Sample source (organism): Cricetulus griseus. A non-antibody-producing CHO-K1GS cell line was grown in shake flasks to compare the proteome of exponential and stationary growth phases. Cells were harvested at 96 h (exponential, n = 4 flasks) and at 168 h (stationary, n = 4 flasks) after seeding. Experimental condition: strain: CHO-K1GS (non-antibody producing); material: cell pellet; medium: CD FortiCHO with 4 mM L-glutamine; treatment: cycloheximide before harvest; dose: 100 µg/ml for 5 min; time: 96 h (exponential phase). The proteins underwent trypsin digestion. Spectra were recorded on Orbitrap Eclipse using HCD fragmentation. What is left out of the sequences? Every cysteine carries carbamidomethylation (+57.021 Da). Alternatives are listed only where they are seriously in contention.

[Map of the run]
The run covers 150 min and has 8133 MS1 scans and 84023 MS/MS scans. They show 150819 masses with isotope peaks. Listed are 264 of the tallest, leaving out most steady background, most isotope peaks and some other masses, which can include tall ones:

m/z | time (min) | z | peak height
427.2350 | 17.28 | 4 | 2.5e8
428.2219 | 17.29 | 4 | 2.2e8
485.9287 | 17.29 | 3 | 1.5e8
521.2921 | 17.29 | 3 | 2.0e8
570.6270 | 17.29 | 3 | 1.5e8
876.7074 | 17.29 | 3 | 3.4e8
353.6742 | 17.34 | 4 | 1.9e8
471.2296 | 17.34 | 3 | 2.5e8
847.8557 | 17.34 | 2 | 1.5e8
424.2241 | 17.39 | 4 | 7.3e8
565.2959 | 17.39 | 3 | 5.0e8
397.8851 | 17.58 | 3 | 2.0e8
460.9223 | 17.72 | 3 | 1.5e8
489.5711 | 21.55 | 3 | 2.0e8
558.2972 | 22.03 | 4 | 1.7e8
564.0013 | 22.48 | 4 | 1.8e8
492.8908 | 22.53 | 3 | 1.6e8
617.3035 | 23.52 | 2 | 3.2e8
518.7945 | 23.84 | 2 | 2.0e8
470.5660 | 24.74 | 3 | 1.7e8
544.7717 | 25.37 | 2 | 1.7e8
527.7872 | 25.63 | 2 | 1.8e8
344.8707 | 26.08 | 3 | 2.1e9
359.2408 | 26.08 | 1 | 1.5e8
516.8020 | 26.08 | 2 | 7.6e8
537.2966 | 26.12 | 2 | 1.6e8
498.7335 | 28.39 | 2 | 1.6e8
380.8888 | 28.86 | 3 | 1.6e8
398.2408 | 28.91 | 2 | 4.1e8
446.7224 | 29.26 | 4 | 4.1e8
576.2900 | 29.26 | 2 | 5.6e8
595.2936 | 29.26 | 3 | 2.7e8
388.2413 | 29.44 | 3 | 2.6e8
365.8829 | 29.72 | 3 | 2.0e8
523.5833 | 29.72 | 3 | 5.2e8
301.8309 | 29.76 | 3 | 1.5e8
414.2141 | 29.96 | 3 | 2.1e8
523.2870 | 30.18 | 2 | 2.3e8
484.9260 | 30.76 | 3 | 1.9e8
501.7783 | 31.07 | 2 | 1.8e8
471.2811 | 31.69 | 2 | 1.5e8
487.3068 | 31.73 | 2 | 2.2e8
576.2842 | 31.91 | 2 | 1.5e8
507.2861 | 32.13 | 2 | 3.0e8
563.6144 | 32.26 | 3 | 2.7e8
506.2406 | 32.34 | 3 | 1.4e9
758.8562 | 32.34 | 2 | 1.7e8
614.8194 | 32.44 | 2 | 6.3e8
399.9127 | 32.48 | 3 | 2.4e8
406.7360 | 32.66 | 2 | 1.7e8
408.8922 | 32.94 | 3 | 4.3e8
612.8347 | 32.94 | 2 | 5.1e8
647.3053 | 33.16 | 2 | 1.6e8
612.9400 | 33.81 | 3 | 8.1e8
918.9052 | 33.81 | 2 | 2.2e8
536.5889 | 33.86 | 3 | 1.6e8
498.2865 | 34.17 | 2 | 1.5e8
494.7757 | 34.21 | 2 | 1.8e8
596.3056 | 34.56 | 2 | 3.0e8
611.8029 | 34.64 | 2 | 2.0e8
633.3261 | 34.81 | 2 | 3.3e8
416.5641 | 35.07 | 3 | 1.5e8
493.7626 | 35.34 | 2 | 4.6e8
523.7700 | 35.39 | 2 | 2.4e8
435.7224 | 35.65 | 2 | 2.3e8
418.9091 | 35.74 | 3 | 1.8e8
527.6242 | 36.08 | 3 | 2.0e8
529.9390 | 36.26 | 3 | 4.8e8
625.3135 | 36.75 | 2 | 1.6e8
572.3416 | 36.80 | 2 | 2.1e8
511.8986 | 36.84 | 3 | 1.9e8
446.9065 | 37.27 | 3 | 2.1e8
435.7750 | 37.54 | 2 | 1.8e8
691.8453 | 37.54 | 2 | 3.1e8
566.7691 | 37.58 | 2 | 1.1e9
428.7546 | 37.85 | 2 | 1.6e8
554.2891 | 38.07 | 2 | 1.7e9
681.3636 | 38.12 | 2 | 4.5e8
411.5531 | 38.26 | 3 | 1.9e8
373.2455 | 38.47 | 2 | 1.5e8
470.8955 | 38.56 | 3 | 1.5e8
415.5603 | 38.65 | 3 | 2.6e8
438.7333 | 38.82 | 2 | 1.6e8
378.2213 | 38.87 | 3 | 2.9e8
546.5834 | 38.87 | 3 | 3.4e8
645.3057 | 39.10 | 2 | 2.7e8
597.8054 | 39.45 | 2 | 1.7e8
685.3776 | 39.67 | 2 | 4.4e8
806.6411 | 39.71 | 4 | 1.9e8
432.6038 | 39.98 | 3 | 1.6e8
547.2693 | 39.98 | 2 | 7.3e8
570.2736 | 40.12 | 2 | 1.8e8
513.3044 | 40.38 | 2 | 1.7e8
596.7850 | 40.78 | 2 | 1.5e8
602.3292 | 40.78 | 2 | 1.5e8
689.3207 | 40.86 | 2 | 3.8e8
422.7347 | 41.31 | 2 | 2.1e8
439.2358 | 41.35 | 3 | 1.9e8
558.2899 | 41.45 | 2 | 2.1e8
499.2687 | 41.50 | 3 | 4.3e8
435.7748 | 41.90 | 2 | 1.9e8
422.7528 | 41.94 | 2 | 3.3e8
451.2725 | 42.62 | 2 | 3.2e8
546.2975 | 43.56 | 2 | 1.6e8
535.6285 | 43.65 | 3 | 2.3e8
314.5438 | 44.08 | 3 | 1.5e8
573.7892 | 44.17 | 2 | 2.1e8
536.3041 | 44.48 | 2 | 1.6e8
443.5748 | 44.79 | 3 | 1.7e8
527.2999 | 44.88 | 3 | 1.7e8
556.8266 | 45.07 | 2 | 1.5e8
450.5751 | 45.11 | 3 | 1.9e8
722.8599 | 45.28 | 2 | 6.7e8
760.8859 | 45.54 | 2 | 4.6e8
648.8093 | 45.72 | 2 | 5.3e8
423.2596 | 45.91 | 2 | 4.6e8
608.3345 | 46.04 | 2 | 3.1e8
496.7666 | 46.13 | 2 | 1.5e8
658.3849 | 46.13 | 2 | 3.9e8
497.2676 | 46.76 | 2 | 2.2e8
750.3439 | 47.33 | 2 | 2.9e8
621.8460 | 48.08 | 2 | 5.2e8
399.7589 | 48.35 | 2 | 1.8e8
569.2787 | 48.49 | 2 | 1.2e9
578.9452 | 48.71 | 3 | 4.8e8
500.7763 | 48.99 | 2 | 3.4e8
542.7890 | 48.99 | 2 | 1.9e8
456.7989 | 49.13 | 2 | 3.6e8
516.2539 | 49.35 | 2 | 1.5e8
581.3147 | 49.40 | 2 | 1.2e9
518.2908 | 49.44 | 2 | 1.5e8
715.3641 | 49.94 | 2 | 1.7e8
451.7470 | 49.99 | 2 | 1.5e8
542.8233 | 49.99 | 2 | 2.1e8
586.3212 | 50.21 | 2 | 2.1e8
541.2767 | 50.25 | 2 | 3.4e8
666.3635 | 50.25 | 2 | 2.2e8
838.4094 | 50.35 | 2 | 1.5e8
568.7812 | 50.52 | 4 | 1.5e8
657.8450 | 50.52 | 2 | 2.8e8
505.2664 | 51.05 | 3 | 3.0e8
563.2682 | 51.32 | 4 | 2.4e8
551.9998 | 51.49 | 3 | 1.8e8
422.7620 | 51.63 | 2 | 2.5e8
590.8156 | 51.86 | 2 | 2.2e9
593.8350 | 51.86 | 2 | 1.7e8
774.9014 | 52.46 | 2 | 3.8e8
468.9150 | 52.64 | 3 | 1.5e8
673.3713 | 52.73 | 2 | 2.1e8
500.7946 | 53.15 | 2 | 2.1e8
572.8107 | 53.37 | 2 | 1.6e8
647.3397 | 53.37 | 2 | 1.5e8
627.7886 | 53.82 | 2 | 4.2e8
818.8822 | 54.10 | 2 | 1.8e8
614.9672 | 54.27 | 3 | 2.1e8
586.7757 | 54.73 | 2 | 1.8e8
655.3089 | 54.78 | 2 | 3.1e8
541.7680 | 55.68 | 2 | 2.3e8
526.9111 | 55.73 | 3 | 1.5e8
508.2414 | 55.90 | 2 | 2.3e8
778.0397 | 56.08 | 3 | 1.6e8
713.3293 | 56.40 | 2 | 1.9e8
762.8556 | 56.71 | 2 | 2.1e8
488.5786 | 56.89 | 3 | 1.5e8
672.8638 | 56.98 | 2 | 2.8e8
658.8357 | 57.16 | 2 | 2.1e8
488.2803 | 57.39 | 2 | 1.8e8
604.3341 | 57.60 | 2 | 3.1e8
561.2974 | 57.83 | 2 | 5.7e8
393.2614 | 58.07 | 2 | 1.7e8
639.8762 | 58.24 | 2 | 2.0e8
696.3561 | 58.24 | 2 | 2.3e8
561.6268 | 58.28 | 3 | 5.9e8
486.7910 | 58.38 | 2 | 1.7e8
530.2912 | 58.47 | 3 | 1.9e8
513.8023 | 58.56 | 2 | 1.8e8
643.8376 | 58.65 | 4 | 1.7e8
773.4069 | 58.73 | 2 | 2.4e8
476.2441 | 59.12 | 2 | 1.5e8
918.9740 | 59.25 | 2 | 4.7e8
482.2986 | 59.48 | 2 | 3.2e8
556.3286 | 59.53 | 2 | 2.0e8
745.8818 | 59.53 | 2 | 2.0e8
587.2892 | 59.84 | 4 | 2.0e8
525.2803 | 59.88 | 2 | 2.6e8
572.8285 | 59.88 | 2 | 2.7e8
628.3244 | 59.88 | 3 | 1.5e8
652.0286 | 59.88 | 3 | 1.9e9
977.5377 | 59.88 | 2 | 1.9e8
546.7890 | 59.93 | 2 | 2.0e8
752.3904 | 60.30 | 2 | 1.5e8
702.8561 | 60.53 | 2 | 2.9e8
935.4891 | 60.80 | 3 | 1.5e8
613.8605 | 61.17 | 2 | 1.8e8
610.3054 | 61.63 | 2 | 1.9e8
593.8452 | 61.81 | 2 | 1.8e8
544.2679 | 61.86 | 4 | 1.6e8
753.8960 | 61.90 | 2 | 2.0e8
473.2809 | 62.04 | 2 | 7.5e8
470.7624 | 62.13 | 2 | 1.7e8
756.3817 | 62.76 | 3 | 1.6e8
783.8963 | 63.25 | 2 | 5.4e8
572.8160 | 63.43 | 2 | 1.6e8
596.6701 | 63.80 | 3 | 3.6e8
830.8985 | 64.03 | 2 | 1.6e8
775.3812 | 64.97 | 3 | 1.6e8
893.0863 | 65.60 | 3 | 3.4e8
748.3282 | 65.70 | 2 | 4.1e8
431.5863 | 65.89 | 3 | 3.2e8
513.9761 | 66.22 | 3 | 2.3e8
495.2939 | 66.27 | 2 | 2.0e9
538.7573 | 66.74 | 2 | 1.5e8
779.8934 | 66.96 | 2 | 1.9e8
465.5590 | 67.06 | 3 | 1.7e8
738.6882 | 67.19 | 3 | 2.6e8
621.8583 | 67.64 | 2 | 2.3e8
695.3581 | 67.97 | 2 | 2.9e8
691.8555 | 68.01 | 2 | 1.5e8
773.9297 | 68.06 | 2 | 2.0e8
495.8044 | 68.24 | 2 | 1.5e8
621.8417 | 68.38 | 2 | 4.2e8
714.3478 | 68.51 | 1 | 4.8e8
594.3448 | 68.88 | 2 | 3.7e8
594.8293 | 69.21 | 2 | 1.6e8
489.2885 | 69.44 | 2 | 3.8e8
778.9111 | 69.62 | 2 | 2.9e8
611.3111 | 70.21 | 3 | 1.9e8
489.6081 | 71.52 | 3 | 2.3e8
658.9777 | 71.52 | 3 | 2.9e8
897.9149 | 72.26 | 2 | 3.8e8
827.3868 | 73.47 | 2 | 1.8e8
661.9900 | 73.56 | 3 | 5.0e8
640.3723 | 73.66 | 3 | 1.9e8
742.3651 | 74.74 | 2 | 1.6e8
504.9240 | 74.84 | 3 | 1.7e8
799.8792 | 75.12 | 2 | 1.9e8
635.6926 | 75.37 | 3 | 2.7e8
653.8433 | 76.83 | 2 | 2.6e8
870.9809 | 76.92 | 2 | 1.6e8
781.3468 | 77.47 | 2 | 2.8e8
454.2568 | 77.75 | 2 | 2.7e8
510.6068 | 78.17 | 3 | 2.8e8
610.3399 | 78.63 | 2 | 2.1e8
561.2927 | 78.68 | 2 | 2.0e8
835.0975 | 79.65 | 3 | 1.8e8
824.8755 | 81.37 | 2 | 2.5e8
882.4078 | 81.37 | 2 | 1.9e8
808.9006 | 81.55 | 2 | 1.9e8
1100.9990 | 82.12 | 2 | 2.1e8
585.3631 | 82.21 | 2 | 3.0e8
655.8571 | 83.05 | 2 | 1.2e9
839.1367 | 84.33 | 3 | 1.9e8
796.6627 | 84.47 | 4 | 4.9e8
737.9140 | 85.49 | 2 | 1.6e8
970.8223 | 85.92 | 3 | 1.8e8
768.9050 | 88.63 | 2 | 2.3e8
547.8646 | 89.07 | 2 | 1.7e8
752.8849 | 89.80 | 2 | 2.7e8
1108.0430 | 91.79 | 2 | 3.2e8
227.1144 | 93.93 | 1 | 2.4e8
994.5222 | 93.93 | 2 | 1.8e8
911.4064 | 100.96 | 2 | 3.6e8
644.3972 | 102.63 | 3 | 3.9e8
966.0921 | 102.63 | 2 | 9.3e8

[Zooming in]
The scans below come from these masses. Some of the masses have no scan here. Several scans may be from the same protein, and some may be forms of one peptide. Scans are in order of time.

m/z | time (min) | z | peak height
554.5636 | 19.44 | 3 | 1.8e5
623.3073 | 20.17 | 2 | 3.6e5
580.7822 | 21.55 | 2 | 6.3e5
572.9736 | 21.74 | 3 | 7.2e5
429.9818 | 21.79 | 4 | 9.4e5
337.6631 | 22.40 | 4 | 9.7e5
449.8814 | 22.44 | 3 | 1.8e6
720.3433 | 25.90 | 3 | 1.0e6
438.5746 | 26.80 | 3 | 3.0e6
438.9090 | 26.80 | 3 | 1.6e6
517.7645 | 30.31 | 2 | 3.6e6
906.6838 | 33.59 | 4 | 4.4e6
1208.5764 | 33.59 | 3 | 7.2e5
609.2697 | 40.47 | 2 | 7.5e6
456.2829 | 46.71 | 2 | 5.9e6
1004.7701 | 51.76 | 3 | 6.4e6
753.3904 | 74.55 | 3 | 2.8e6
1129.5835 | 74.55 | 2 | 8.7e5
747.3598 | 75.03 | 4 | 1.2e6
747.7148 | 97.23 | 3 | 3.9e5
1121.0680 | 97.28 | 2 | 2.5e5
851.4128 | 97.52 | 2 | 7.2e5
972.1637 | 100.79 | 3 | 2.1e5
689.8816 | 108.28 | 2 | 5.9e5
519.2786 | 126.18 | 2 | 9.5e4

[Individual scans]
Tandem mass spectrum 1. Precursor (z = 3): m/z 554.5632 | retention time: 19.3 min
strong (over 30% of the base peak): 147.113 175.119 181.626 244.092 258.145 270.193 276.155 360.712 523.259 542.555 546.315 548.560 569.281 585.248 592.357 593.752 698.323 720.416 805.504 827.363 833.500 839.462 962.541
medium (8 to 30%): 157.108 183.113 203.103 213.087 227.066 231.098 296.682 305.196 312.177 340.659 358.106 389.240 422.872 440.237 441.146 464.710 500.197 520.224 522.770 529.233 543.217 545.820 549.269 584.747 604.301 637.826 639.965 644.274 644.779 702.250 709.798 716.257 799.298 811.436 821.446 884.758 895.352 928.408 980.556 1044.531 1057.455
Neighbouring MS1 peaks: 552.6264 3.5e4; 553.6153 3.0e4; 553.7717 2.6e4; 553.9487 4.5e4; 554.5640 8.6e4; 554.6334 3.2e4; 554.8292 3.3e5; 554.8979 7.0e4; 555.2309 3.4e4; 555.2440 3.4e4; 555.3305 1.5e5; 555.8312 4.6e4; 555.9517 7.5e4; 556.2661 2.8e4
Rank 1: QDMTEETEEEQHR (prob. 0.99)
Source protein: Band 4.1-like protein 2 (Epb41l2, A0A061IIW3)
Fragment assignments:
| m/z | ion |
|---|---|
| 157.108 | y1-H2O |
| 175.119 | y1 |
| 227.066 | b2-NH3 |
| 244.092 | b2 |
| 312.177 | y2 |
| 340.659 | y5-H2O++ |
| 358.106 | b3-NH3 |
| 440.237 | y3 |
| 464.710 | y7++ |
| 520.224 | y8-H2O++ |
| 529.233 | y8++ |
| 548.560 | precursor-H2O+++ |
| 569.281 | y4 |
| 584.747 | y9-H2O++ |
| 593.752 | y9++ |
| 644.274 | y10++ |
| 644.779 | y10++ 13C |
| 698.323 | y5 |
| 709.798 | y11++ |
| 716.257 | b6-H2O |
| 827.363 | y6 |
| 928.408 | y7 |
| 1057.455 | y8 |
Probable co-eluting peptide: RLPPQQIEK, charge 2, m/z 554.83; its peaks: y1 147.113, b2 270.193, y2 276.155, y3 389.240, b5 592.357, b6 720.416, b7 833.500, y7 839.462, b8 962.541

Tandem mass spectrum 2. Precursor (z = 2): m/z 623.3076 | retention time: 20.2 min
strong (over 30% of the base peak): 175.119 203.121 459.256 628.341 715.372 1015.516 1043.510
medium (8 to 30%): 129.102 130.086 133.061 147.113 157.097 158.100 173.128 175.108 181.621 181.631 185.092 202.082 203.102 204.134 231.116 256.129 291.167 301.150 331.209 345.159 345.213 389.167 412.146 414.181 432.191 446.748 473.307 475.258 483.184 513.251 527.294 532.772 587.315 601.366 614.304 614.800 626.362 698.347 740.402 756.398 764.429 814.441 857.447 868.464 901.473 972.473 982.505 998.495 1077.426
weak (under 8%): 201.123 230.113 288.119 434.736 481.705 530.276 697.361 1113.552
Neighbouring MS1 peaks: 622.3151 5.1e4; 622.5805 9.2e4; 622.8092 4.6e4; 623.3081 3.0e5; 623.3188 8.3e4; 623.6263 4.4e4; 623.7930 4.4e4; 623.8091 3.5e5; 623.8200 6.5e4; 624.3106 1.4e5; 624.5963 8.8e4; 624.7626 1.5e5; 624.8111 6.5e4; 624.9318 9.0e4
Rank 1: TTADTQPAEGVR (prob. 0.99)
Source protein: Band 4.1-like protein 2 (Epb41l2, A0A061IIW3)
Fragment assignments:
| m/z | ion |
|---|---|
| 175.108 | a2 |
| 175.119 | y1 |
| 185.092 | b2-H2O |
| 203.102 | b2 |
| 256.129 | b3-H2O |
| 288.119 | internal TAD |
| 331.209 | y3 |
| 389.167 | b4 |
| 513.251 | y10-H2O++ |
| 614.304 | precursor-H2O++ |
| 614.800 | precursor-NH3++ |
| 628.341 | y6 |
| 756.398 | y7 |
| 857.447 | y8 |
| 972.473 | y9 |
| 1043.510 | y10 |
Probable co-eluting peptide: MVNSVQQPASGK, charge 2, m/z 623.32; its peaks: y1 147.113, y2 204.134, b2 231.116, y3 291.167, b3 345.159, b4 432.191, y5 459.256, y6 587.315, y7 715.372, y8 814.441, y9 901.473, y10 1015.516

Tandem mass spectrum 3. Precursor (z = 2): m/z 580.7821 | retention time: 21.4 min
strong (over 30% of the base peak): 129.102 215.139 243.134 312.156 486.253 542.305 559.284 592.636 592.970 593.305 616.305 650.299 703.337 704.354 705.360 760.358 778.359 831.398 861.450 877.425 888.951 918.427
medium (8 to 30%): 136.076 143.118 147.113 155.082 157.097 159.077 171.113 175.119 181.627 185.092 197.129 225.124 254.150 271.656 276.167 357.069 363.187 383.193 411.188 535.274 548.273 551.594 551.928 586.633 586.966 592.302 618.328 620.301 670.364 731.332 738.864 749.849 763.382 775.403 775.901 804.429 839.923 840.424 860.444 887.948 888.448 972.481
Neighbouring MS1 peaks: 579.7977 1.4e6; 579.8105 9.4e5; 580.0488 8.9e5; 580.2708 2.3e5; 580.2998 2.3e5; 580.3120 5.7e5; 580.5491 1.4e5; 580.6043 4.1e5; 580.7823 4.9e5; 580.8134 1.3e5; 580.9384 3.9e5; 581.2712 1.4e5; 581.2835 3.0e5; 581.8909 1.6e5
Rank 1: ELSAGSGPGETR (prob. 0.99)
Source protein: Band 4.1-like protein 2 (Epb41l2, A0A061IIW3)
Fragment assignments:
| m/z | ion |
|---|---|
| 175.119 | y1 |
| 215.139 | a2 |
| 225.124 | b2-H2O |
| 243.134 | b2 |
| 276.167 | y2 |
| 312.156 | b3-H2O |
| 383.193 | b4-H2O |
| 559.284 | y5 |
| 616.305 | y6 |
| 703.337 | y7 |
| 760.358 | y8 |
| 831.398 | y9 |
| 918.427 | y10 |
Probable co-eluting peptide: SKGESNQMNLDTASEK, charge 3, m/z 580.27; its peaks: y1 147.113, y3 363.187, y5 535.274, y6 650.299, b7 731.332, y7 763.382, y8 877.425

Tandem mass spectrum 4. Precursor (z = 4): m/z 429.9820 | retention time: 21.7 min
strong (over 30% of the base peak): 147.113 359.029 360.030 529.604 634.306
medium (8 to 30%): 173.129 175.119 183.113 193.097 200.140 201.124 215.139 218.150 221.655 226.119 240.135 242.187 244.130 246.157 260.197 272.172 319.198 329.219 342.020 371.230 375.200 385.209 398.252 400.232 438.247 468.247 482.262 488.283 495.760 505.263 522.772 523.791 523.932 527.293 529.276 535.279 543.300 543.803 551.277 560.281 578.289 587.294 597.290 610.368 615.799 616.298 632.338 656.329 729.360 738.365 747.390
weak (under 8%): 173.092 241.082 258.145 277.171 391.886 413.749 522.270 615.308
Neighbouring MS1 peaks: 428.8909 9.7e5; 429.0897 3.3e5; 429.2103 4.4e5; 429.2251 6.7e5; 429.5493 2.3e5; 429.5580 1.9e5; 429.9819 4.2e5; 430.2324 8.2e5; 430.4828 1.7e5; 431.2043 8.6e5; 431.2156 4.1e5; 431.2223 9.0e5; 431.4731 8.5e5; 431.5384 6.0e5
Rank 1: IKEVQEDKLEGETAK (prob. 0.99)
Source protein: Band 4.1-like protein 2 (Epb41l2, A0A061IIW3)
Fragment assignments:
| m/z | ion |
|---|---|
| 147.113 | y1 |
| 200.140 | y2-H2O |
| 201.124 | y2-NH3 |
| 218.150 | y2 |
| 242.187 | b2 |
| 244.130 | y5-H2O++ |
| 319.198 | y3 |
| 371.230 | b3 |
| 438.247 | y8++ |
| 495.760 | y9++ |
| 505.263 | y5 |
| 535.279 | y14+++ |
| 551.277 | y10-H2O++ |
| 560.281 | y10++ |
| 615.308 | y11-H2O++ |
| 615.799 | y11-NH3++ |
| 616.298 | y6-H2O |
| 634.306 | y6 |
| 729.360 | y13-H2O++ |
| 738.365 | y13++ |
| 747.390 | y7 |

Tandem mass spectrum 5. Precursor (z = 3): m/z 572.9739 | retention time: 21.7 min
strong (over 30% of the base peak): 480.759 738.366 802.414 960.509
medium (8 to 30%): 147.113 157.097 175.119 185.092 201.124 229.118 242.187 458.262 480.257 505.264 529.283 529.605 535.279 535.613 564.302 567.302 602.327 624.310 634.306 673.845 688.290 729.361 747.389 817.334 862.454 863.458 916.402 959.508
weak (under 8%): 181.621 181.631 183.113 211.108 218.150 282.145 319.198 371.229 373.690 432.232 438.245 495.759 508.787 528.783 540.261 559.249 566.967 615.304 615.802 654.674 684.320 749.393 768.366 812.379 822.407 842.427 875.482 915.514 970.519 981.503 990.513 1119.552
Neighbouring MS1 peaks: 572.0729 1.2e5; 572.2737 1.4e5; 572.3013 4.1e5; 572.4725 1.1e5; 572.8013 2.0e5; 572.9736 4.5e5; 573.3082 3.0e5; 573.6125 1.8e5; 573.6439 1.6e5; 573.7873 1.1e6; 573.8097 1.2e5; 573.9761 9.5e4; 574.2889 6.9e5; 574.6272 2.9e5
Same neutral mass as scan 4, in a different charge state and at about the same time. Shared peaks include that scan's y3, y5, y6, y7, y8++, y9++, y13++ and y14+++.
Rank 1: IKEVQEDKLEGETAK (prob. 0.99)
Source protein: Band 4.1-like protein 2 (Epb41l2, A0A061IIW3)
Fragment assignments:
| m/z | ion |
|---|---|
| 147.113 | y1 |
| 201.124 | y2-NH3 |
| 211.108 | internal EV-H2O |
| 218.150 | y2 |
| 229.118 | internal EV |
| 242.187 | b2 |
| 319.198 | y3 |
| 371.229 | b3 |
| 438.245 | y8++ |
| 495.759 | y9++ |
| 505.264 | y5 |
| 535.279 | y14+++ |
| 535.613 | y14+++ 13C |
| 566.967 | precursor-H2O+++ |
| 567.302 | precursor-NH3+++ |
| 615.304 | y11-H2O++ |
| 615.802 | y11-NH3++ |
| 624.310 | y11++ |
| 634.306 | y6 |
| 673.845 | y12++ |
| 729.361 | y13-H2O++ |
| 738.366 | y13++ |
| 747.389 | y7 |
| 802.414 | y14++ |
| 842.427 | b7 |
| 875.482 | y8 |
| 970.519 | b8 |
| 990.513 | y9 |
| 1119.552 | y10 |

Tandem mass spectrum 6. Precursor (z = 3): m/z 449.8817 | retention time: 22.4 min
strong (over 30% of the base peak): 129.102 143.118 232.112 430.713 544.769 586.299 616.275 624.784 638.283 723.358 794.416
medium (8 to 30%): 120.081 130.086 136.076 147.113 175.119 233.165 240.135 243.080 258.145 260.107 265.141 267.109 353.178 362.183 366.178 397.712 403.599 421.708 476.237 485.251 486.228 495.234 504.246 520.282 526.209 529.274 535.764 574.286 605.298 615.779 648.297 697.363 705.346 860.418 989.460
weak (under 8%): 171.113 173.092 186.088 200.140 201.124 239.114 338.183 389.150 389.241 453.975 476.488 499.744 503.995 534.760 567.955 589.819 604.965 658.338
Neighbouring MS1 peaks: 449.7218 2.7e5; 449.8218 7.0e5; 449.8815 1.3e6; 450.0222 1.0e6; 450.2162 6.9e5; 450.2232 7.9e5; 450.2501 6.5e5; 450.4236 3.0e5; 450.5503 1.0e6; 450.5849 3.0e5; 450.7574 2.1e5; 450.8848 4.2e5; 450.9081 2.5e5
Rank 1: VCVEHHTFYR (prob. 0.99)
Source protein: Band 4.1-like protein 2 (Epb41l2, A0A061IIW3)
Fragment assignments:
| m/z | ion |
|---|---|
| 120.081 | immonium F |
| 136.076 | immonium Y |
| 175.119 | y1 |
| 232.112 | a2 |
| 239.114 | internal HT |
| 260.107 | b2 |
| 267.109 | internal EH |
| 338.183 | y2 |
| 353.178 | y5-H2O++ |
| 362.183 | y5++ |
| 366.178 | internal VEH |
| 389.150 | internal CVE |
| 421.708 | y6-H2O++ |
| 430.713 | y6++ |
| 485.251 | y3 |
| 486.228 | y7-H2O++ |
| 495.234 | y7++ |
| 526.209 | internal CVEH |
| 535.764 | y8-H2O++ |
| 544.769 | y8++ |
| 586.299 | y4 |
| 615.779 | y9-H2O++ |
| 616.275 | y9-NH3++ |
| 624.784 | y9++ |
| 705.346 | y5-H2O |
| 723.358 | y5 |
| 860.418 | y6 |
| 989.460 | y7 |

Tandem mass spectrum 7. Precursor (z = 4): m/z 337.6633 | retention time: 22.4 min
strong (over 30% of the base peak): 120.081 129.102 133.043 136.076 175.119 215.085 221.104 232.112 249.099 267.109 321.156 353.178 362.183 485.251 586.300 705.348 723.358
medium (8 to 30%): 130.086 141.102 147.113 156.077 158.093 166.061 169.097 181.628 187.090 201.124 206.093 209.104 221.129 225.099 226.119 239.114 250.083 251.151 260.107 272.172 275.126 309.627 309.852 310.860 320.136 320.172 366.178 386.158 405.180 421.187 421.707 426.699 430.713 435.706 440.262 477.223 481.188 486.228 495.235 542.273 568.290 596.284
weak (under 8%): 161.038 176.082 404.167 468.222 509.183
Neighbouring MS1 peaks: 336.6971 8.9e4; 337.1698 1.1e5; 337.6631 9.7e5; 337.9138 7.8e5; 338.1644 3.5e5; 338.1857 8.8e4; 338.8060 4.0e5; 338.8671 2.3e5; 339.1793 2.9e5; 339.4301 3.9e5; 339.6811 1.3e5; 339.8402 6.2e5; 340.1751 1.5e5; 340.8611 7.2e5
Same neutral mass as scan 6, in a different charge state and at about the same time. Shared peaks include that scan's b2, y1, y3, y4, y5, y5++, y6++ and y7++.
Rank 1: VCVEHHTFYR (prob. 0.99)
Source protein: Band 4.1-like protein 2 (Epb41l2, A0A061IIW3)
Fragment assignments:
| m/z | ion |
|---|---|
| 120.081 | immonium F |
| 133.043 | immonium C(cam) |
| 136.076 | immonium Y |
| 158.093 | y1-NH3 |
| 175.119 | y1 |
| 221.104 | internal HT-H2O |
| 232.112 | a2 |
| 239.114 | internal HT |
| 249.099 | internal EH-H2O |
| 260.107 | b2 |
| 267.109 | internal EH |
| 275.126 | internal HH |
| 320.172 | y2-H2O |
| 321.156 | y2-NH3 |
| 353.178 | y5-H2O++ |
| 362.183 | y5++ |
| 366.178 | internal VEH |
| 386.158 | internal EHH-H2O |
| 404.167 | internal EHH |
| 421.707 | y6-H2O++ |
| 430.713 | y6++ |
| 468.222 | y3-NH3 |
| 485.251 | y3 |
| 486.228 | y7-H2O++ |
| 495.235 | y7++ |
| 568.290 | y4-H2O |
| 586.300 | y4 |
| 705.348 | y5-H2O |
| 723.358 | y5 |

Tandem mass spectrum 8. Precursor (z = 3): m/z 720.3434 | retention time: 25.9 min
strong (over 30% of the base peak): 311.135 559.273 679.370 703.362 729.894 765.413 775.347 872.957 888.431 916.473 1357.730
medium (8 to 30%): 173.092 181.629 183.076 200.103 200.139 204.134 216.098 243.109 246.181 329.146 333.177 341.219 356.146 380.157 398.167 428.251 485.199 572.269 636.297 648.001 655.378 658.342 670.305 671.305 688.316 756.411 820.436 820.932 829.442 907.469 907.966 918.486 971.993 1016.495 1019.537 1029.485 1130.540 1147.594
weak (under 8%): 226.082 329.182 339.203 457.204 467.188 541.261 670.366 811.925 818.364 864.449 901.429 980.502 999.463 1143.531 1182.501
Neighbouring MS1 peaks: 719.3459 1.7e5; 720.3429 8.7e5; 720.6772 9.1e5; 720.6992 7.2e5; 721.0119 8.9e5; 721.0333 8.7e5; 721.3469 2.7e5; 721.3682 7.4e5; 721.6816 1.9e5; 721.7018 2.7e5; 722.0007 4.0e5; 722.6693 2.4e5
Rank 1: AKEVTENEQNQLSEPEEGK (prob. 0.99)
Source protein: Band 4.1-like protein 2 (Epb41l2, A0A061IIW3)
Fragment assignments:
| m/z | ion |
|---|---|
| 200.139 | b2 |
| 204.134 | y2 |
| 329.182 | b3 |
| 333.177 | y3 |
| 356.146 | internal EPE |
| 428.251 | b4 |
| 541.261 | y5-H2O |
| 559.273 | y5 |
| 572.269 | b10++ |
| 636.297 | b11++ |
| 658.342 | b6 |
| 670.305 | y6-H2O |
| 688.316 | y6 |
| 775.347 | y7 |
| 888.431 | y8 |
| 901.429 | b8 |
| 999.463 | y9-NH3 |
| 1016.495 | y9 |
| 1029.485 | b9 |
| 1130.540 | y10 |
| 1143.531 | b10 |
Probable co-eluting peptide: EAQSSQATPLQTSKPGSSEVK, charge 3, m/z 720.70; its peaks: y2 246.181, b3 329.146, y7 703.362, y9 918.486, y10 1019.537, y11 1147.594, y13 1357.730

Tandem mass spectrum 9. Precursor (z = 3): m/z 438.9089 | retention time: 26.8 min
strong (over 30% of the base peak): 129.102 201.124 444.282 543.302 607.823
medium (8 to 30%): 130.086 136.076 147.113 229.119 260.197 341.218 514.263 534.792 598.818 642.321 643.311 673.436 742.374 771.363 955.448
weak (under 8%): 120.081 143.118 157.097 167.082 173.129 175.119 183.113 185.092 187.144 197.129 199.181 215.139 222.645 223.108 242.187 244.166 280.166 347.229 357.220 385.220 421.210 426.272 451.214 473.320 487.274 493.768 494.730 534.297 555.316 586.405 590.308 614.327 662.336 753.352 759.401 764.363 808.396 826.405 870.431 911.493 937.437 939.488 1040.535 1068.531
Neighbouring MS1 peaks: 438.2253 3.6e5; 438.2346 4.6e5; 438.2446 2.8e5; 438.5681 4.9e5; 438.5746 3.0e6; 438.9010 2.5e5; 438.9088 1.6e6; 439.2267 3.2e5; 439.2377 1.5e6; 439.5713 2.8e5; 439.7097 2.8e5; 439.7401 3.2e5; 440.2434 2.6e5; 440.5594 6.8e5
Rank 1: VEVREEQPSLK as its M+1 isotope (prob. 0.99)
Source protein: Band 4.1-like protein 2 (Epb41l2, A0A061IIW3)
Fragment assignments:
| m/z | ion |
|---|---|
| 129.102 | y1-H2O |
| 130.086 | y1-NH3 |
| 147.113 | y1 |
| 157.097 | internal PS-CO |
| 167.082 | internal PS-H2O |
| 185.092 | internal PS |
| 201.124 | a2 |
| 222.645 | y4++ |
| 229.119 | b2 |
| 242.187 | y2-H2O |
| 260.197 | y2 |
| 347.229 | y3 |
| 385.220 | internal EVR |
| 426.272 | y4-H2O |
| 444.282 | y4 |
| 493.768 | y8++ |
| 514.263 | internal EVRE |
| 534.297 | y9-H2O++ |
| 534.792 | y9-NH3++ |
| 543.302 | y9++ |
| 555.316 | y5-NH3 |
| 598.818 | y10-H2O++ |
| 607.823 | y10++ |
| 742.374 | b6 |
| 870.431 | b7 |

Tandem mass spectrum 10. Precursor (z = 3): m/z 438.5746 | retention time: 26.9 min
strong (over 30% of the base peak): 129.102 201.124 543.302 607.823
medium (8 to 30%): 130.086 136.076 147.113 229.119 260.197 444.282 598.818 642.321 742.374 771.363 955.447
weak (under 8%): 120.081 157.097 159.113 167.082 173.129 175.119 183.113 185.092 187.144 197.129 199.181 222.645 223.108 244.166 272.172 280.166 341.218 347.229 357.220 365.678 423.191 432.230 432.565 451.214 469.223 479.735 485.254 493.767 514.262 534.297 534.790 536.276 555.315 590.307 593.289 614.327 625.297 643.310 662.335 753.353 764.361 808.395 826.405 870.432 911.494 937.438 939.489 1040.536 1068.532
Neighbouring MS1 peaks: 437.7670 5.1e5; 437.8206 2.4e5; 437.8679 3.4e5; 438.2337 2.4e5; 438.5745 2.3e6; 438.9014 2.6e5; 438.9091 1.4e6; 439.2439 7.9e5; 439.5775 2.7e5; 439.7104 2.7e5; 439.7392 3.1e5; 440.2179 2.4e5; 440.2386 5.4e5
Rank 1: VEVREEQPSLK (prob. 0.99)
Source protein: Band 4.1-like protein 2 (Epb41l2, A0A061IIW3)
Fragment assignments:
| m/z | ion |
|---|---|
| 129.102 | y1-H2O |
| 130.086 | y1-NH3 |
| 147.113 | y1 |
| 157.097 | internal PS-CO |
| 167.082 | internal PS-H2O |
| 185.092 | internal PS |
| 201.124 | a2 |
| 222.645 | y4++ |
| 229.119 | b2 |
| 260.197 | y2 |
| 347.229 | y3 |
| 444.282 | y4 |
| 485.254 | y8-NH3++ |
| 493.767 | y8++ |
| 514.262 | internal EVRE |
| 534.297 | y9-H2O++ |
| 534.790 | y9-NH3++ |
| 543.302 | y9++ |
| 555.315 | y5-NH3 |
| 598.818 | y10-H2O++ |
| 607.823 | y10++ |
| 742.374 | b6 |
| 870.432 | b7 |

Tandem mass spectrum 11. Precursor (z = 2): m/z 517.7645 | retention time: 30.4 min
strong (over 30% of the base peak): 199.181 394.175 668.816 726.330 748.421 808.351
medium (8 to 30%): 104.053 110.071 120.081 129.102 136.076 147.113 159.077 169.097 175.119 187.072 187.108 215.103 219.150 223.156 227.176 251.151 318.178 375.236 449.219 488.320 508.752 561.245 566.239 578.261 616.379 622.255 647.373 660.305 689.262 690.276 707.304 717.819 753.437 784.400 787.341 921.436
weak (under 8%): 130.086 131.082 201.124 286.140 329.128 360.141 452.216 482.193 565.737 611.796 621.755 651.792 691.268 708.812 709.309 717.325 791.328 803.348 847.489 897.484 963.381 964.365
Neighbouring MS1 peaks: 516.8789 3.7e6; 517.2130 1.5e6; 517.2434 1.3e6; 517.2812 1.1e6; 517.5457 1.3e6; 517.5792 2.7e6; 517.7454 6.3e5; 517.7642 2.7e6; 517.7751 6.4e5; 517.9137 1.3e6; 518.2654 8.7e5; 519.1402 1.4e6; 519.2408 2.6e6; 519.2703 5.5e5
Rank 1: IITEEMNGK (prob. 0.99)
Source protein: Band 4.1-like protein 2 (Epb41l2, A0A061IIW3)
Fragment assignments:
| m/z | ion |
|---|---|
| 104.053 | immonium M |
| 129.102 | y1-H2O |
| 130.086 | y1-NH3 |
| 147.113 | y1 |
| 187.108 | y2-NH3 |
| 199.181 | a2 |
| 227.176 | b2 |
| 318.178 | y3 |
| 360.141 | internal TEE |
| 449.219 | y4 |
| 452.216 | y8-H2O++ |
| 578.261 | y5 |
| 690.276 | y6-NH3 |
| 707.304 | y6 |
| 791.328 | y7-NH3 |
| 808.351 | y7 |
| 921.436 | y8 |

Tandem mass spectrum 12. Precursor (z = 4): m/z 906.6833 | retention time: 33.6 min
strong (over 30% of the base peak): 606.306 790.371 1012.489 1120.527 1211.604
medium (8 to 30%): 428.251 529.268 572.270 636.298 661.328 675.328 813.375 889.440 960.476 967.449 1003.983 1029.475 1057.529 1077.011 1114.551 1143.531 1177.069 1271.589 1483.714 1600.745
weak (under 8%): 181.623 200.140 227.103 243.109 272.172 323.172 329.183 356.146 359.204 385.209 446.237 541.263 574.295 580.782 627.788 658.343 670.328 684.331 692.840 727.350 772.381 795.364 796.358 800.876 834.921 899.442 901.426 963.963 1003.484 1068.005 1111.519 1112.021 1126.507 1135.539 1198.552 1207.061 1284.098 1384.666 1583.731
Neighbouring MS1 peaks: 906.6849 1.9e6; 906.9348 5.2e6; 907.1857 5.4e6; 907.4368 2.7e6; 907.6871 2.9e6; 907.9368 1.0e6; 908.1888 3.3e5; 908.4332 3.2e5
Compared with scan 8, this peptide measures about 1464.70 Da heavier. The peaks in common include that scan's b2, b3, b4, b6, b8, b10, b10++ and b11++.
Rank 1: AKEVTENEQNQLSEPEEGKGSQPGPAVESQSSPR (prob. 0.99)
Source protein: Band 4.1-like protein 2 (Epb41l2, A0A061IIW3)
Fragment assignments:
| m/z | ion |
|---|---|
| 200.140 | b2 |
| 227.103 | internal EP |
| 243.109 | internal QN |
| 272.172 | y2 |
| 323.172 | internal PGPA |
| 329.183 | b3 |
| 356.146 | internal EPE |
| 359.204 | y3 |
| 428.251 | b4 |
| 446.237 | y4 |
| 529.268 | y10++ |
| 541.263 | internal PEEGK |
| 572.270 | b10++ |
| 574.295 | y5 |
| 606.306 | y12++ |
| 627.788 | b11-NH3++ |
| 636.298 | b11++ |
| 658.343 | b6 |
| 661.328 | y6 |
| 670.328 | y13++ |
| 675.328 | y20+++ |
| 684.331 | b12-NH3++ |
| 692.840 | b12++ |
| 727.350 | b13-H2O++ |
| 772.381 | b7 |
| 790.371 | y7 |
| 800.876 | b14++ |
| 834.921 | y17++ |
| 889.440 | y8 |
| 899.442 | y18++ |
| 901.426 | b8 |
| 960.476 | y9 |
| 963.963 | y19++ |
| 1003.484 | y20-H2O++ |
| 1003.983 | y20-NH3++ |
| 1012.489 | y20++ |
| 1057.529 | y10 |
| 1068.005 | y21-H2O++ |
| 1077.011 | y21++ |
| 1111.519 | y22-H2O++ |
| 1112.021 | y22-NH3++ |
| 1114.551 | y11 |
| 1120.527 | y22++ |
| 1126.507 | b10-NH3 |
| 1143.531 | b10 |
| 1177.069 | y23++ |
| 1198.552 | b22-NH3++ |
| 1207.061 | b22++ |
| 1211.604 | y12 |
| 1271.589 | b11 |
| 1284.098 | b24++ |
| 1384.666 | b12 |
| 1483.714 | y15 |
| 1583.731 | b14-NH3 |
| 1600.745 | b14 |

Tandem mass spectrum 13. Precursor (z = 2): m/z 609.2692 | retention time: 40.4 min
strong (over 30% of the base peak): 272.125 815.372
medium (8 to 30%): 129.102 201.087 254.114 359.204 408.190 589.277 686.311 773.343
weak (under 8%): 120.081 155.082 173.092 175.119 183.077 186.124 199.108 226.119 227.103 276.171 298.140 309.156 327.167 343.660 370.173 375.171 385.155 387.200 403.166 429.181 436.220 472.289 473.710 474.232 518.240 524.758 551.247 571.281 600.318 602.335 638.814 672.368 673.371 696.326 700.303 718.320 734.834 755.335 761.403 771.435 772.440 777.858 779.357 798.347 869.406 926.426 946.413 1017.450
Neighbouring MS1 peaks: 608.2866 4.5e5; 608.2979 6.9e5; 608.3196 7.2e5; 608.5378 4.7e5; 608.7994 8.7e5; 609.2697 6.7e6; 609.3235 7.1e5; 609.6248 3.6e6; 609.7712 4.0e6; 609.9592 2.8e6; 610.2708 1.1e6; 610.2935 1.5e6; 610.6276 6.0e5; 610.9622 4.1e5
Rank 1: EAAMPEAMPDR (prob. 0.99)
Source protein: Band 4.1-like protein 2 (Epb41l2, A0A061IIW3)
Fragment assignments:
| m/z | ion |
|---|---|
| 173.092 | a2 |
| 175.119 | y1 |
| 183.077 | b2-H2O |
| 199.108 | internal PE-CO |
| 201.087 | b2 |
| 227.103 | internal PE |
| 254.114 | b3-H2O |
| 272.125 | b3 |
| 298.140 | internal PEA |
| 370.173 | y3-NH3 |
| 375.171 | a4 |
| 385.155 | b4-H2O |
| 387.200 | y3 |
| 403.166 | b4 |
| 408.190 | y7++ |
| 429.181 | internal AMPE |
| 473.710 | y8++ |
| 518.240 | y4 |
| 589.277 | y5 |
| 700.303 | b7 |
| 718.320 | y6 |
| 798.347 | y7-NH3 |
| 815.372 | y7 |
| 946.413 | y8 |
| 1017.450 | y9 |
Probable co-eluting peptide: SGKYDLDFKSPDDPSR, charge 3, m/z 609.63; its peaks: y3 359.204, b4 436.220, y4 474.232, b5 551.247, y6 686.311, y7 773.343, b7 779.357, b8 926.426

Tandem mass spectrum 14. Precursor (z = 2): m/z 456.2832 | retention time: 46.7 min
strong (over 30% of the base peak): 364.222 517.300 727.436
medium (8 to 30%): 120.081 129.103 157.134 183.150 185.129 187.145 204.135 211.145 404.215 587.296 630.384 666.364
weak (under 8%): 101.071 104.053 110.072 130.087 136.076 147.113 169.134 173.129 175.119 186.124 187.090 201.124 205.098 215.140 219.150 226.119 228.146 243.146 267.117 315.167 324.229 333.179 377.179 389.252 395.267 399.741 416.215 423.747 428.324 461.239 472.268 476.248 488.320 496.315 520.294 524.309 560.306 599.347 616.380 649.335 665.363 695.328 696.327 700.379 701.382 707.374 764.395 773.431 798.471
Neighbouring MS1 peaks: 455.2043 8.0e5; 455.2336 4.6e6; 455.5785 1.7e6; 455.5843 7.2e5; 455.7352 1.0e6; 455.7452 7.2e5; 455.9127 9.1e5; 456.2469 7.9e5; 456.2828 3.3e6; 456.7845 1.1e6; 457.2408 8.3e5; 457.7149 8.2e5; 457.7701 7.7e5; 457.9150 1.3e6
Rank 1: LAPLLAEGK (prob. 0.99)
Source protein: Band 4.1-like protein 2 (Epb41l2, A0A061IIW3)
Fragment assignments:
| m/z | ion |
|---|---|
| 129.103 | y1-H2O |
| 130.087 | y1-NH3 |
| 147.113 | y1 |
| 157.134 | a2 |
| 183.150 | internal PL-CO |
| 185.129 | b2 |
| 186.124 | y2-H2O |
| 204.135 | y2 |
| 211.145 | internal PL |
| 315.167 | y3-H2O |
| 324.229 | internal PLL |
| 333.179 | y3 |
| 364.222 | y7++ |
| 395.267 | b4 |
| 399.741 | y8++ |
| 404.215 | y4 |
| 517.300 | y5 |
| 524.309 | internal PLLAE |
| 630.384 | y6 |
| 727.436 | y7 |
| 798.471 | y8 |

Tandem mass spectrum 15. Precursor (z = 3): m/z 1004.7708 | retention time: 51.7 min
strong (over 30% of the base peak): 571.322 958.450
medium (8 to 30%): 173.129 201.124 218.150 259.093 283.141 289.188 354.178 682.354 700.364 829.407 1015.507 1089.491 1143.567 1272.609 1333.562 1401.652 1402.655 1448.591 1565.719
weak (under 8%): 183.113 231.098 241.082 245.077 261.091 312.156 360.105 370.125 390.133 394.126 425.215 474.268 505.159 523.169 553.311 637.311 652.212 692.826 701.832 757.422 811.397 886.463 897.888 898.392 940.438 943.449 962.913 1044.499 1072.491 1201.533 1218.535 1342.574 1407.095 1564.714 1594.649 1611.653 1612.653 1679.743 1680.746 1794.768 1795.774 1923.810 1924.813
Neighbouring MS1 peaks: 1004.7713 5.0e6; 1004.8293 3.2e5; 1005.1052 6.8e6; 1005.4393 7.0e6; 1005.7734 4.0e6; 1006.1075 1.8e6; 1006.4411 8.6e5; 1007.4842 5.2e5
Rank 1: VTEGTIREEQEEYDDEMEEEPGQAAK (prob. 0.99)
Source protein: Band 4.1-like protein 2 (Epb41l2, A0A061IIW3)
Fragment assignments:
| m/z | ion |
|---|---|
| 173.129 | a2 |
| 183.113 | b2-H2O |
| 201.124 | b2 |
| 218.150 | y2 |
| 231.098 | internal TE |
| 241.082 | internal EE-H2O |
| 245.077 | internal DE |
| 259.093 | internal EE |
| 261.091 | internal EM |
| 283.141 | internal PGQ |
| 289.188 | y3 |
| 312.156 | b3-H2O |
| 354.178 | internal PGQA |
| 360.105 | internal DDE |
| 390.133 | internal EME |
| 394.126 | internal YDD |
| 425.215 | internal PGQAA |
| 474.268 | y5 |
| 505.159 | internal DEME |
| 523.169 | internal EYDD |
| 571.322 | y6 |
| 682.354 | y7-H2O |
| 700.364 | y7 |
| 757.422 | b7 |
| 811.397 | y8-H2O |
| 829.407 | y8 |
| 886.463 | b8 |
| 897.888 | b15++ |
| 898.392 | b15++ 13C |
| 940.438 | y9-H2O |
| 958.450 | y9 |
| 1015.507 | b9 |
| 1089.491 | y10 |
| 1143.567 | b10 |
| 1218.535 | y11 |
| 1272.609 | b11 |
| 1333.562 | y12 |
| 1401.652 | b12 |
| 1402.655 | b12 13C |
| 1448.591 | y13 |
| 1564.714 | b13 |
| 1565.719 | b13 13C |
| 1611.653 | y14 |
| 1612.653 | y14 13C |
| 1679.743 | b14 |
| 1680.746 | b14 13C |
| 1794.768 | b15 |
| 1795.774 | b15 13C |
| 1923.810 | b16 |
| 1924.813 | b16 13C |

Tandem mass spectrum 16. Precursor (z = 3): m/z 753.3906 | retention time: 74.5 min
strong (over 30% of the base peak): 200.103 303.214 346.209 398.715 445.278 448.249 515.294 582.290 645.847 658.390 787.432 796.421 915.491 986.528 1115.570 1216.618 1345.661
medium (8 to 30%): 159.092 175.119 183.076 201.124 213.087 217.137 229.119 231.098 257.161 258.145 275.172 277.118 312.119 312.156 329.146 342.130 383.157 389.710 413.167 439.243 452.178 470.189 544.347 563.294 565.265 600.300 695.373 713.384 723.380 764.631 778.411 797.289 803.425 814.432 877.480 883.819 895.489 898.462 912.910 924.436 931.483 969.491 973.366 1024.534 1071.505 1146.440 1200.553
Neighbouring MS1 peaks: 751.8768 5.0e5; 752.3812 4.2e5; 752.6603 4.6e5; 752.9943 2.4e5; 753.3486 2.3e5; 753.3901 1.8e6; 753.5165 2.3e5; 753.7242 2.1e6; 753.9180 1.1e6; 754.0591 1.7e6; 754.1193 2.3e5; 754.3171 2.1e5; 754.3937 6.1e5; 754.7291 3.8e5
Rank 1: QAEASILTVETEAQENVVAQK (prob. 0.99)
Source protein: Band 4.1-like protein 2 (Epb41l2, A0A061IIW3)
Fragment assignments:
| m/z | ion |
|---|---|
| 183.076 | b2-NH3 |
| 200.103 | b2 |
| 201.124 | internal SI |
| 213.087 | internal ET-H2O |
| 229.119 | internal VE |
| 231.098 | internal ET |
| 257.161 | y2-H2O |
| 258.145 | y2-NH3 |
| 275.172 | y2 |
| 312.119 | b3-NH3 |
| 329.146 | b3 |
| 346.209 | y3 |
| 383.157 | b4-NH3 |
| 445.278 | y4 |
| 470.189 | b5-NH3 |
| 544.347 | y5 |
| 582.290 | b6-H2O |
| 600.300 | b6 |
| 658.390 | y6 |
| 695.373 | b7-H2O |
| 713.384 | b7 |
| 787.432 | y7 |
| 796.421 | b8-H2O |
| 814.432 | b8 |
| 895.489 | b9-H2O |
| 898.462 | y8-NH3 |
| 915.491 | y8 |
| 986.528 | y9 |
| 1024.534 | b10-H2O |
| 1115.570 | y10 |
| 1216.618 | y11 |
| 1345.661 | y12 |

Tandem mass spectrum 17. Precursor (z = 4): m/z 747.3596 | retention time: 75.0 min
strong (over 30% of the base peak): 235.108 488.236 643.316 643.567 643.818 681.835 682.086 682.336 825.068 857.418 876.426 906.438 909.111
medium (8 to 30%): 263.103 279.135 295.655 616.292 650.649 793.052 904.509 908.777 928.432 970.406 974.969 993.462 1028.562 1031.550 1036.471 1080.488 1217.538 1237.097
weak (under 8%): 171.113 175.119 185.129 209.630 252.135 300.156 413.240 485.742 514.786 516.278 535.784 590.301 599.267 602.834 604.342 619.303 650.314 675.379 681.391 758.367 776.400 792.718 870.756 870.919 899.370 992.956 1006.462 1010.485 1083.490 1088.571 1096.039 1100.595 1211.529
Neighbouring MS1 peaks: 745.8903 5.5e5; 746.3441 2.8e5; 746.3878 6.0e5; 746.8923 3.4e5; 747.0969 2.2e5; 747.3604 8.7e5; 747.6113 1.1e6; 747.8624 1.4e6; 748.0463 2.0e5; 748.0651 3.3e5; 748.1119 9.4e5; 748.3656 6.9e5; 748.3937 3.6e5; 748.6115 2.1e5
Rank 1: DFPGPPGEGLAHGPAAFSYTAIQDGDSRR (prob. 0.90)
Source protein: Band 4.1-like protein 2 (Epb41l2, A0A061IIW3)
Fragment assignments:
| m/z | ion |
|---|---|
| 175.119 | y1 |
| 209.630 | y3++ |
| 235.108 | a2 |
| 252.135 | internal PGP |
| 263.103 | b2 |
| 295.655 | y5++ |
| 300.156 | internal EGL |
| 590.301 | y5 |
| 650.314 | y18+++ |
| 650.649 | y18+++ 13C |
| 681.835 | y27++++ |
| 682.086 | y27++++ 13C |
| 682.336 | y27++++ 13C2 |
| 758.367 | y13++ |
| 792.718 | y23+++ |
| 793.052 | y23+++ 13C |
| 825.068 | y24+++ |
| 857.418 | y25+++ |
| 876.426 | y26+++ |
| 906.438 | y17++ |
| 908.777 | y27+++ |
| 909.111 | y27+++ 13C |
| 974.969 | y18++ |
| 1010.485 | y19++ |
| 1237.097 | y24++ |

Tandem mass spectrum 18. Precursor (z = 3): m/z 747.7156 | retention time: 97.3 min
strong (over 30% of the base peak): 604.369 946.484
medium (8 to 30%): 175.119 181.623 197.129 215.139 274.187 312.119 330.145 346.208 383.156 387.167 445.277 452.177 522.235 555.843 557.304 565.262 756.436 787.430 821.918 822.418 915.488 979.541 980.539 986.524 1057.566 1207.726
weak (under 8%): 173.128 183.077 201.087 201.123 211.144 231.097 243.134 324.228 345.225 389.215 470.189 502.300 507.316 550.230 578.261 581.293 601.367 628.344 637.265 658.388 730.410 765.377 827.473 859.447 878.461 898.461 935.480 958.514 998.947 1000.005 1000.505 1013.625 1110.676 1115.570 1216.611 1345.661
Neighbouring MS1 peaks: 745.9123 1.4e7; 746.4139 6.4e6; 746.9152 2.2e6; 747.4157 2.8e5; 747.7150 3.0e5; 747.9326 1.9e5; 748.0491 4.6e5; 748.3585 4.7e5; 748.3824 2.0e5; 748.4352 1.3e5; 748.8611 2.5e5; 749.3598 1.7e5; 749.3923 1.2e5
Relative to scan 16, this peptide measures about 17.03 Da lighter. Recurring here: that scan's y4, y6, y7, y8, y9, y10, y11 and y12. Moved by the same mass: scan 16's b2 to 183.077, b3 to 312.119.
Rank 1: [-17.0265]-QAEASILTVETEAQENVVAQK (prob. 0.99)
Source protein: Band 4.1-like protein 2 (Epb41l2, A0A061IIW3)
Fragment assignments:
| m/z | ion |
|---|---|
| 183.077 | b2 |
| 312.119 | b3 |
| 346.208 | y3 |
| 383.156 | b4 |
| 445.277 | y4 |
| 452.177 | b5-H2O |
| 470.189 | b5 |
| 565.262 | b6-H2O |
| 658.388 | y6 |
| 787.430 | y7 |
| 878.461 | b9-H2O |
| 898.461 | y8-NH3 |
| 915.488 | y8 |
| 986.524 | y9 |
| 1115.570 | y10 |
| 1216.611 | y11 |
| 1345.661 | y12 |

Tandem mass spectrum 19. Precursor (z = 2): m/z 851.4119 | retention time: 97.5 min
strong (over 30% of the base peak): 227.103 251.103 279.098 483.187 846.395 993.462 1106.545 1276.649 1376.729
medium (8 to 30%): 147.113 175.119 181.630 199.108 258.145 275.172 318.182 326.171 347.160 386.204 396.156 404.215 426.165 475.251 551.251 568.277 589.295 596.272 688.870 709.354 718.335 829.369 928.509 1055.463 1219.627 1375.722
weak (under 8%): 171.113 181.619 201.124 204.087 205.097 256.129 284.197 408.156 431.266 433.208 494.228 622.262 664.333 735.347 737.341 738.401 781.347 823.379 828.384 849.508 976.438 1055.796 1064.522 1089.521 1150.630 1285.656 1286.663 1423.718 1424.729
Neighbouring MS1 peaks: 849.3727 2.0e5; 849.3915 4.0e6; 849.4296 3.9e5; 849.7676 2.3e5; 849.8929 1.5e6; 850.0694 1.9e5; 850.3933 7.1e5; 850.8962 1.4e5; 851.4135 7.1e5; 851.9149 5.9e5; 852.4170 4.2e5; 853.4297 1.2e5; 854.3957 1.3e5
Rank 1: DYFGLLFQENAEQK (prob. 0.99)
Source protein: Band 4.1-like protein 2 (Epb41l2, A0A061IIW3)
Fragment assignments:
| m/z | ion |
|---|---|
| 147.113 | y1 |
| 171.113 | internal GL |
| 205.097 | internal FG |
| 251.103 | a2 |
| 258.145 | y2-NH3 |
| 275.172 | y2 |
| 279.098 | b2 |
| 284.197 | internal GLL |
| 318.182 | internal FGL |
| 386.204 | y3-H2O |
| 404.215 | y3 |
| 408.156 | b3-H2O |
| 426.165 | b3 |
| 431.266 | internal FGLL |
| 475.251 | y4 |
| 483.187 | b4 |
| 568.277 | a5 |
| 589.295 | y5 |
| 596.272 | b5 |
| 709.354 | b6 |
| 718.335 | y6 |
| 828.384 | y7-H2O |
| 829.369 | y7-NH3 |
| 846.395 | y7 |
| 976.438 | y8-NH3 |
| 993.462 | y8 |
| 1089.521 | y9-NH3 |
| 1106.545 | y9 |
| 1219.627 | y10 |
| 1276.649 | y11 |
| 1423.718 | y12 |
| 1424.729 | y12 13C |

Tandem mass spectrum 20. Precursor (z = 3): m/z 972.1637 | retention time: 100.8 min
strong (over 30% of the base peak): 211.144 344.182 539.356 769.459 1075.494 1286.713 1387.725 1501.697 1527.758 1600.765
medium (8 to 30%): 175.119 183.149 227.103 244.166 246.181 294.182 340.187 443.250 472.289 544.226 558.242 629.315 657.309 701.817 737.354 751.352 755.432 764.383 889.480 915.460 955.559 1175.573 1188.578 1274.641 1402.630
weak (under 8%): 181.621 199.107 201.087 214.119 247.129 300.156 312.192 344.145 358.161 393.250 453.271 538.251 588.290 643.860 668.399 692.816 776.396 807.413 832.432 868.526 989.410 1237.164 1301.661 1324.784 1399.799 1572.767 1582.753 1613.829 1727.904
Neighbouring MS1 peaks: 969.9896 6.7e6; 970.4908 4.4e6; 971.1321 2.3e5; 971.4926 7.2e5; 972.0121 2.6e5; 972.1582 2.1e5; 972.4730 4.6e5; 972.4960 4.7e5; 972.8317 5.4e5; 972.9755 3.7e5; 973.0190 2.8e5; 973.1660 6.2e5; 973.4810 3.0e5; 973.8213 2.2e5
Rank 1: VNGEVPHVDIDVLPEIICCSEPPVVK (prob. 0.99)
Source protein: Band 4.1-like protein 2 (Epb41l2, A0A061IIW3)
Fragment assignments:
| m/z | ion |
|---|---|
| 214.119 | b2 |
| 246.181 | y2 |
| 294.182 | internal PPV |
| 340.187 | internal LPE |
| 344.145 | internal DID |
| 393.250 | internal PPVV |
| 453.271 | internal LPEI |
| 538.251 | y9++ |
| 539.356 | y5 |
| 588.290 | b11++ |
| 629.315 | b12-NH3++ |
| 668.399 | y6 |
| 755.432 | y7 |
| 764.383 | y13++ |
| 807.413 | b15++ |
| 832.432 | b8 |
| 915.460 | y8 |
| 1075.494 | y9 |
| 1175.573 | b11 |
| 1188.578 | y10 |
| 1274.641 | b12 |
| 1301.661 | y11 |
| 1387.725 | b13 |
| 1527.758 | y13 |
| 1613.829 | b15 |

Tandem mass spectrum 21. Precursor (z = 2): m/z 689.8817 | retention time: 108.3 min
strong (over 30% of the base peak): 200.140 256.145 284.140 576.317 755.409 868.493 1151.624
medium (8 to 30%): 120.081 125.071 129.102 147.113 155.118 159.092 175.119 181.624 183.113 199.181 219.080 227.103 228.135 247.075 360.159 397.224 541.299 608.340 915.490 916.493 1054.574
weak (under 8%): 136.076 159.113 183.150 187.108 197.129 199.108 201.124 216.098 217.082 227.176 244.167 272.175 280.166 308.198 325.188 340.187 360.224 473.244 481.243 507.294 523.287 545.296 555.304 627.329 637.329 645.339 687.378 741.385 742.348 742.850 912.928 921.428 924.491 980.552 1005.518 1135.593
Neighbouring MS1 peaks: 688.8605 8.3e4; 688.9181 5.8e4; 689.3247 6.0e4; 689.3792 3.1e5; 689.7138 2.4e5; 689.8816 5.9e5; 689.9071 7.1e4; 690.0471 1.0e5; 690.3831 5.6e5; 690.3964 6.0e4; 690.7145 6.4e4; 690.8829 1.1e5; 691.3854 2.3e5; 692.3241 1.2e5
Rank 1: NLPWLFTFNVK (prob. 0.99)
Source protein: Band 4.1-like protein 2 (Epb41l2, A0A061IIW3)
Fragment assignments:
| m/z | ion |
|---|---|
| 120.081 | immonium F |
| 129.102 | y1-H2O |
| 147.113 | y1 |
| 159.092 | immonium W |
| 200.140 | a2 |
| 228.135 | b2 |
| 256.145 | internal PW-CO |
| 284.140 | internal PW |
| 325.188 | b3 |
| 360.224 | y3 |
| 397.224 | internal LPW |
| 507.294 | y4 |
| 576.317 | y9++ |
| 608.340 | y5 |
| 645.339 | internal PWLFT |
| 755.409 | y6 |
| 868.493 | y7 |
| 1054.574 | y8 |
| 1151.624 | y9 |

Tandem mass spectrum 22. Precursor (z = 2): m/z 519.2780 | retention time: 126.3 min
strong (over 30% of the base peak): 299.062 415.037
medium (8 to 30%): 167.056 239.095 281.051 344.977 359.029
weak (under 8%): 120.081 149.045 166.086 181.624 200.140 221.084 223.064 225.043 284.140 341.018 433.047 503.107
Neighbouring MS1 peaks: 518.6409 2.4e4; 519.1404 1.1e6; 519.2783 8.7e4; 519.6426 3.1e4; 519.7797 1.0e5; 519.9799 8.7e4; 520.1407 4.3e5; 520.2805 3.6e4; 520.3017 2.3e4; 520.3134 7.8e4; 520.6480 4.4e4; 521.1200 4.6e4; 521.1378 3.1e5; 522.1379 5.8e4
Rank 1: NLPWLFTF (prob. 0.35)
Source protein: Band 4.1-like protein 2 (Epb41l2, A0A061IIW3), if the peptide is right
Fragment assignments:
| m/z | ion |
|---|---|
| 120.081 | immonium F |
| 166.086 | y1 |
| 200.140 | a2 |

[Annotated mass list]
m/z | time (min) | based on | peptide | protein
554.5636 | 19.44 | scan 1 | QDMTEETEEEQHR | Epb41l2
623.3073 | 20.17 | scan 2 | TTADTQPAEGVR | Epb41l2
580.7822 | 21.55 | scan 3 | ELSAGSGPGETR | Epb41l2
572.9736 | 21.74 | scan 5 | IKEVQEDKLEGETAK | Epb41l2
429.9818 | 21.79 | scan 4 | IKEVQEDKLEGETAK | Epb41l2
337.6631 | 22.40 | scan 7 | VCVEHHTFYR | Epb41l2
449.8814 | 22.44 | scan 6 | VCVEHHTFYR | Epb41l2
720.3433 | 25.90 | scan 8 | AKEVTENEQNQLSEPEEGK | Epb41l2
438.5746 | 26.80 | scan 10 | VEVREEQPSLK | Epb41l2
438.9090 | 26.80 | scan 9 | VEVREEQPSLK as its M+1 isotope | Epb41l2
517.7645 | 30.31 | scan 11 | IITEEMNGK | Epb41l2
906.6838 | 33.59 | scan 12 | AKEVTENEQNQLSEPEEGKGSQPGPAVESQSSPR | Epb41l2
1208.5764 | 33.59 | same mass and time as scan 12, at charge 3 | AKEVTENEQNQLSEPEEGKGSQPGPAVESQSSPR | Epb41l2
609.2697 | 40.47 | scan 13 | EAAMPEAMPDR | Epb41l2
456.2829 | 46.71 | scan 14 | LAPLLAEGK | Epb41l2
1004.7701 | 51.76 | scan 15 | VTEGTIREEQEEYDDEMEEEPGQAAK | Epb41l2
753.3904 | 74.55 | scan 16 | QAEASILTVETEAQENVVAQK | Epb41l2
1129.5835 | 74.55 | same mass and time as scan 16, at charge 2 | QAEASILTVETEAQENVVAQK | Epb41l2
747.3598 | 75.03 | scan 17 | DFPGPPGEGLAHGPAAFSYTAIQDGDSRR | Epb41l2
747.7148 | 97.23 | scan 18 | [-17.0265]-QAEASILTVETEAQENVVAQK | Epb41l2
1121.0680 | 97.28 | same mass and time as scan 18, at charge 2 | [-17.0265]-QAEASILTVETEAQENVVAQK | Epb41l2
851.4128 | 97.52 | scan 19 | DYFGLLFQENAEQK | Epb41l2
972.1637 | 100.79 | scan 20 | VNGEVPHVDIDVLPEIICCSEPPVVK | Epb41l2
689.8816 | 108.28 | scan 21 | NLPWLFTFNVK | Epb41l2
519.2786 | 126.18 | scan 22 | NLPWLFTF (only a guess) | Epb41l2, if the peptide is right

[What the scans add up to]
- Scans 1, 2, 3, 4, 5, 6, 7, 8, 9, 10, 11, 12, 13, 14, 15, 16, 17, 18, 19, 20 and 21: 17 peptides of Band 4.1-like protein 2 (Epb41l2, A0A061IIW3). These scans cover residues 27-60, 142-164, 172-186, 252-265, 280-290, 482-491, 561-589, 597-605, 749-769, 806-831, 836-867 and 881-919 of its 1050 residues. Scan 22 may belong here too.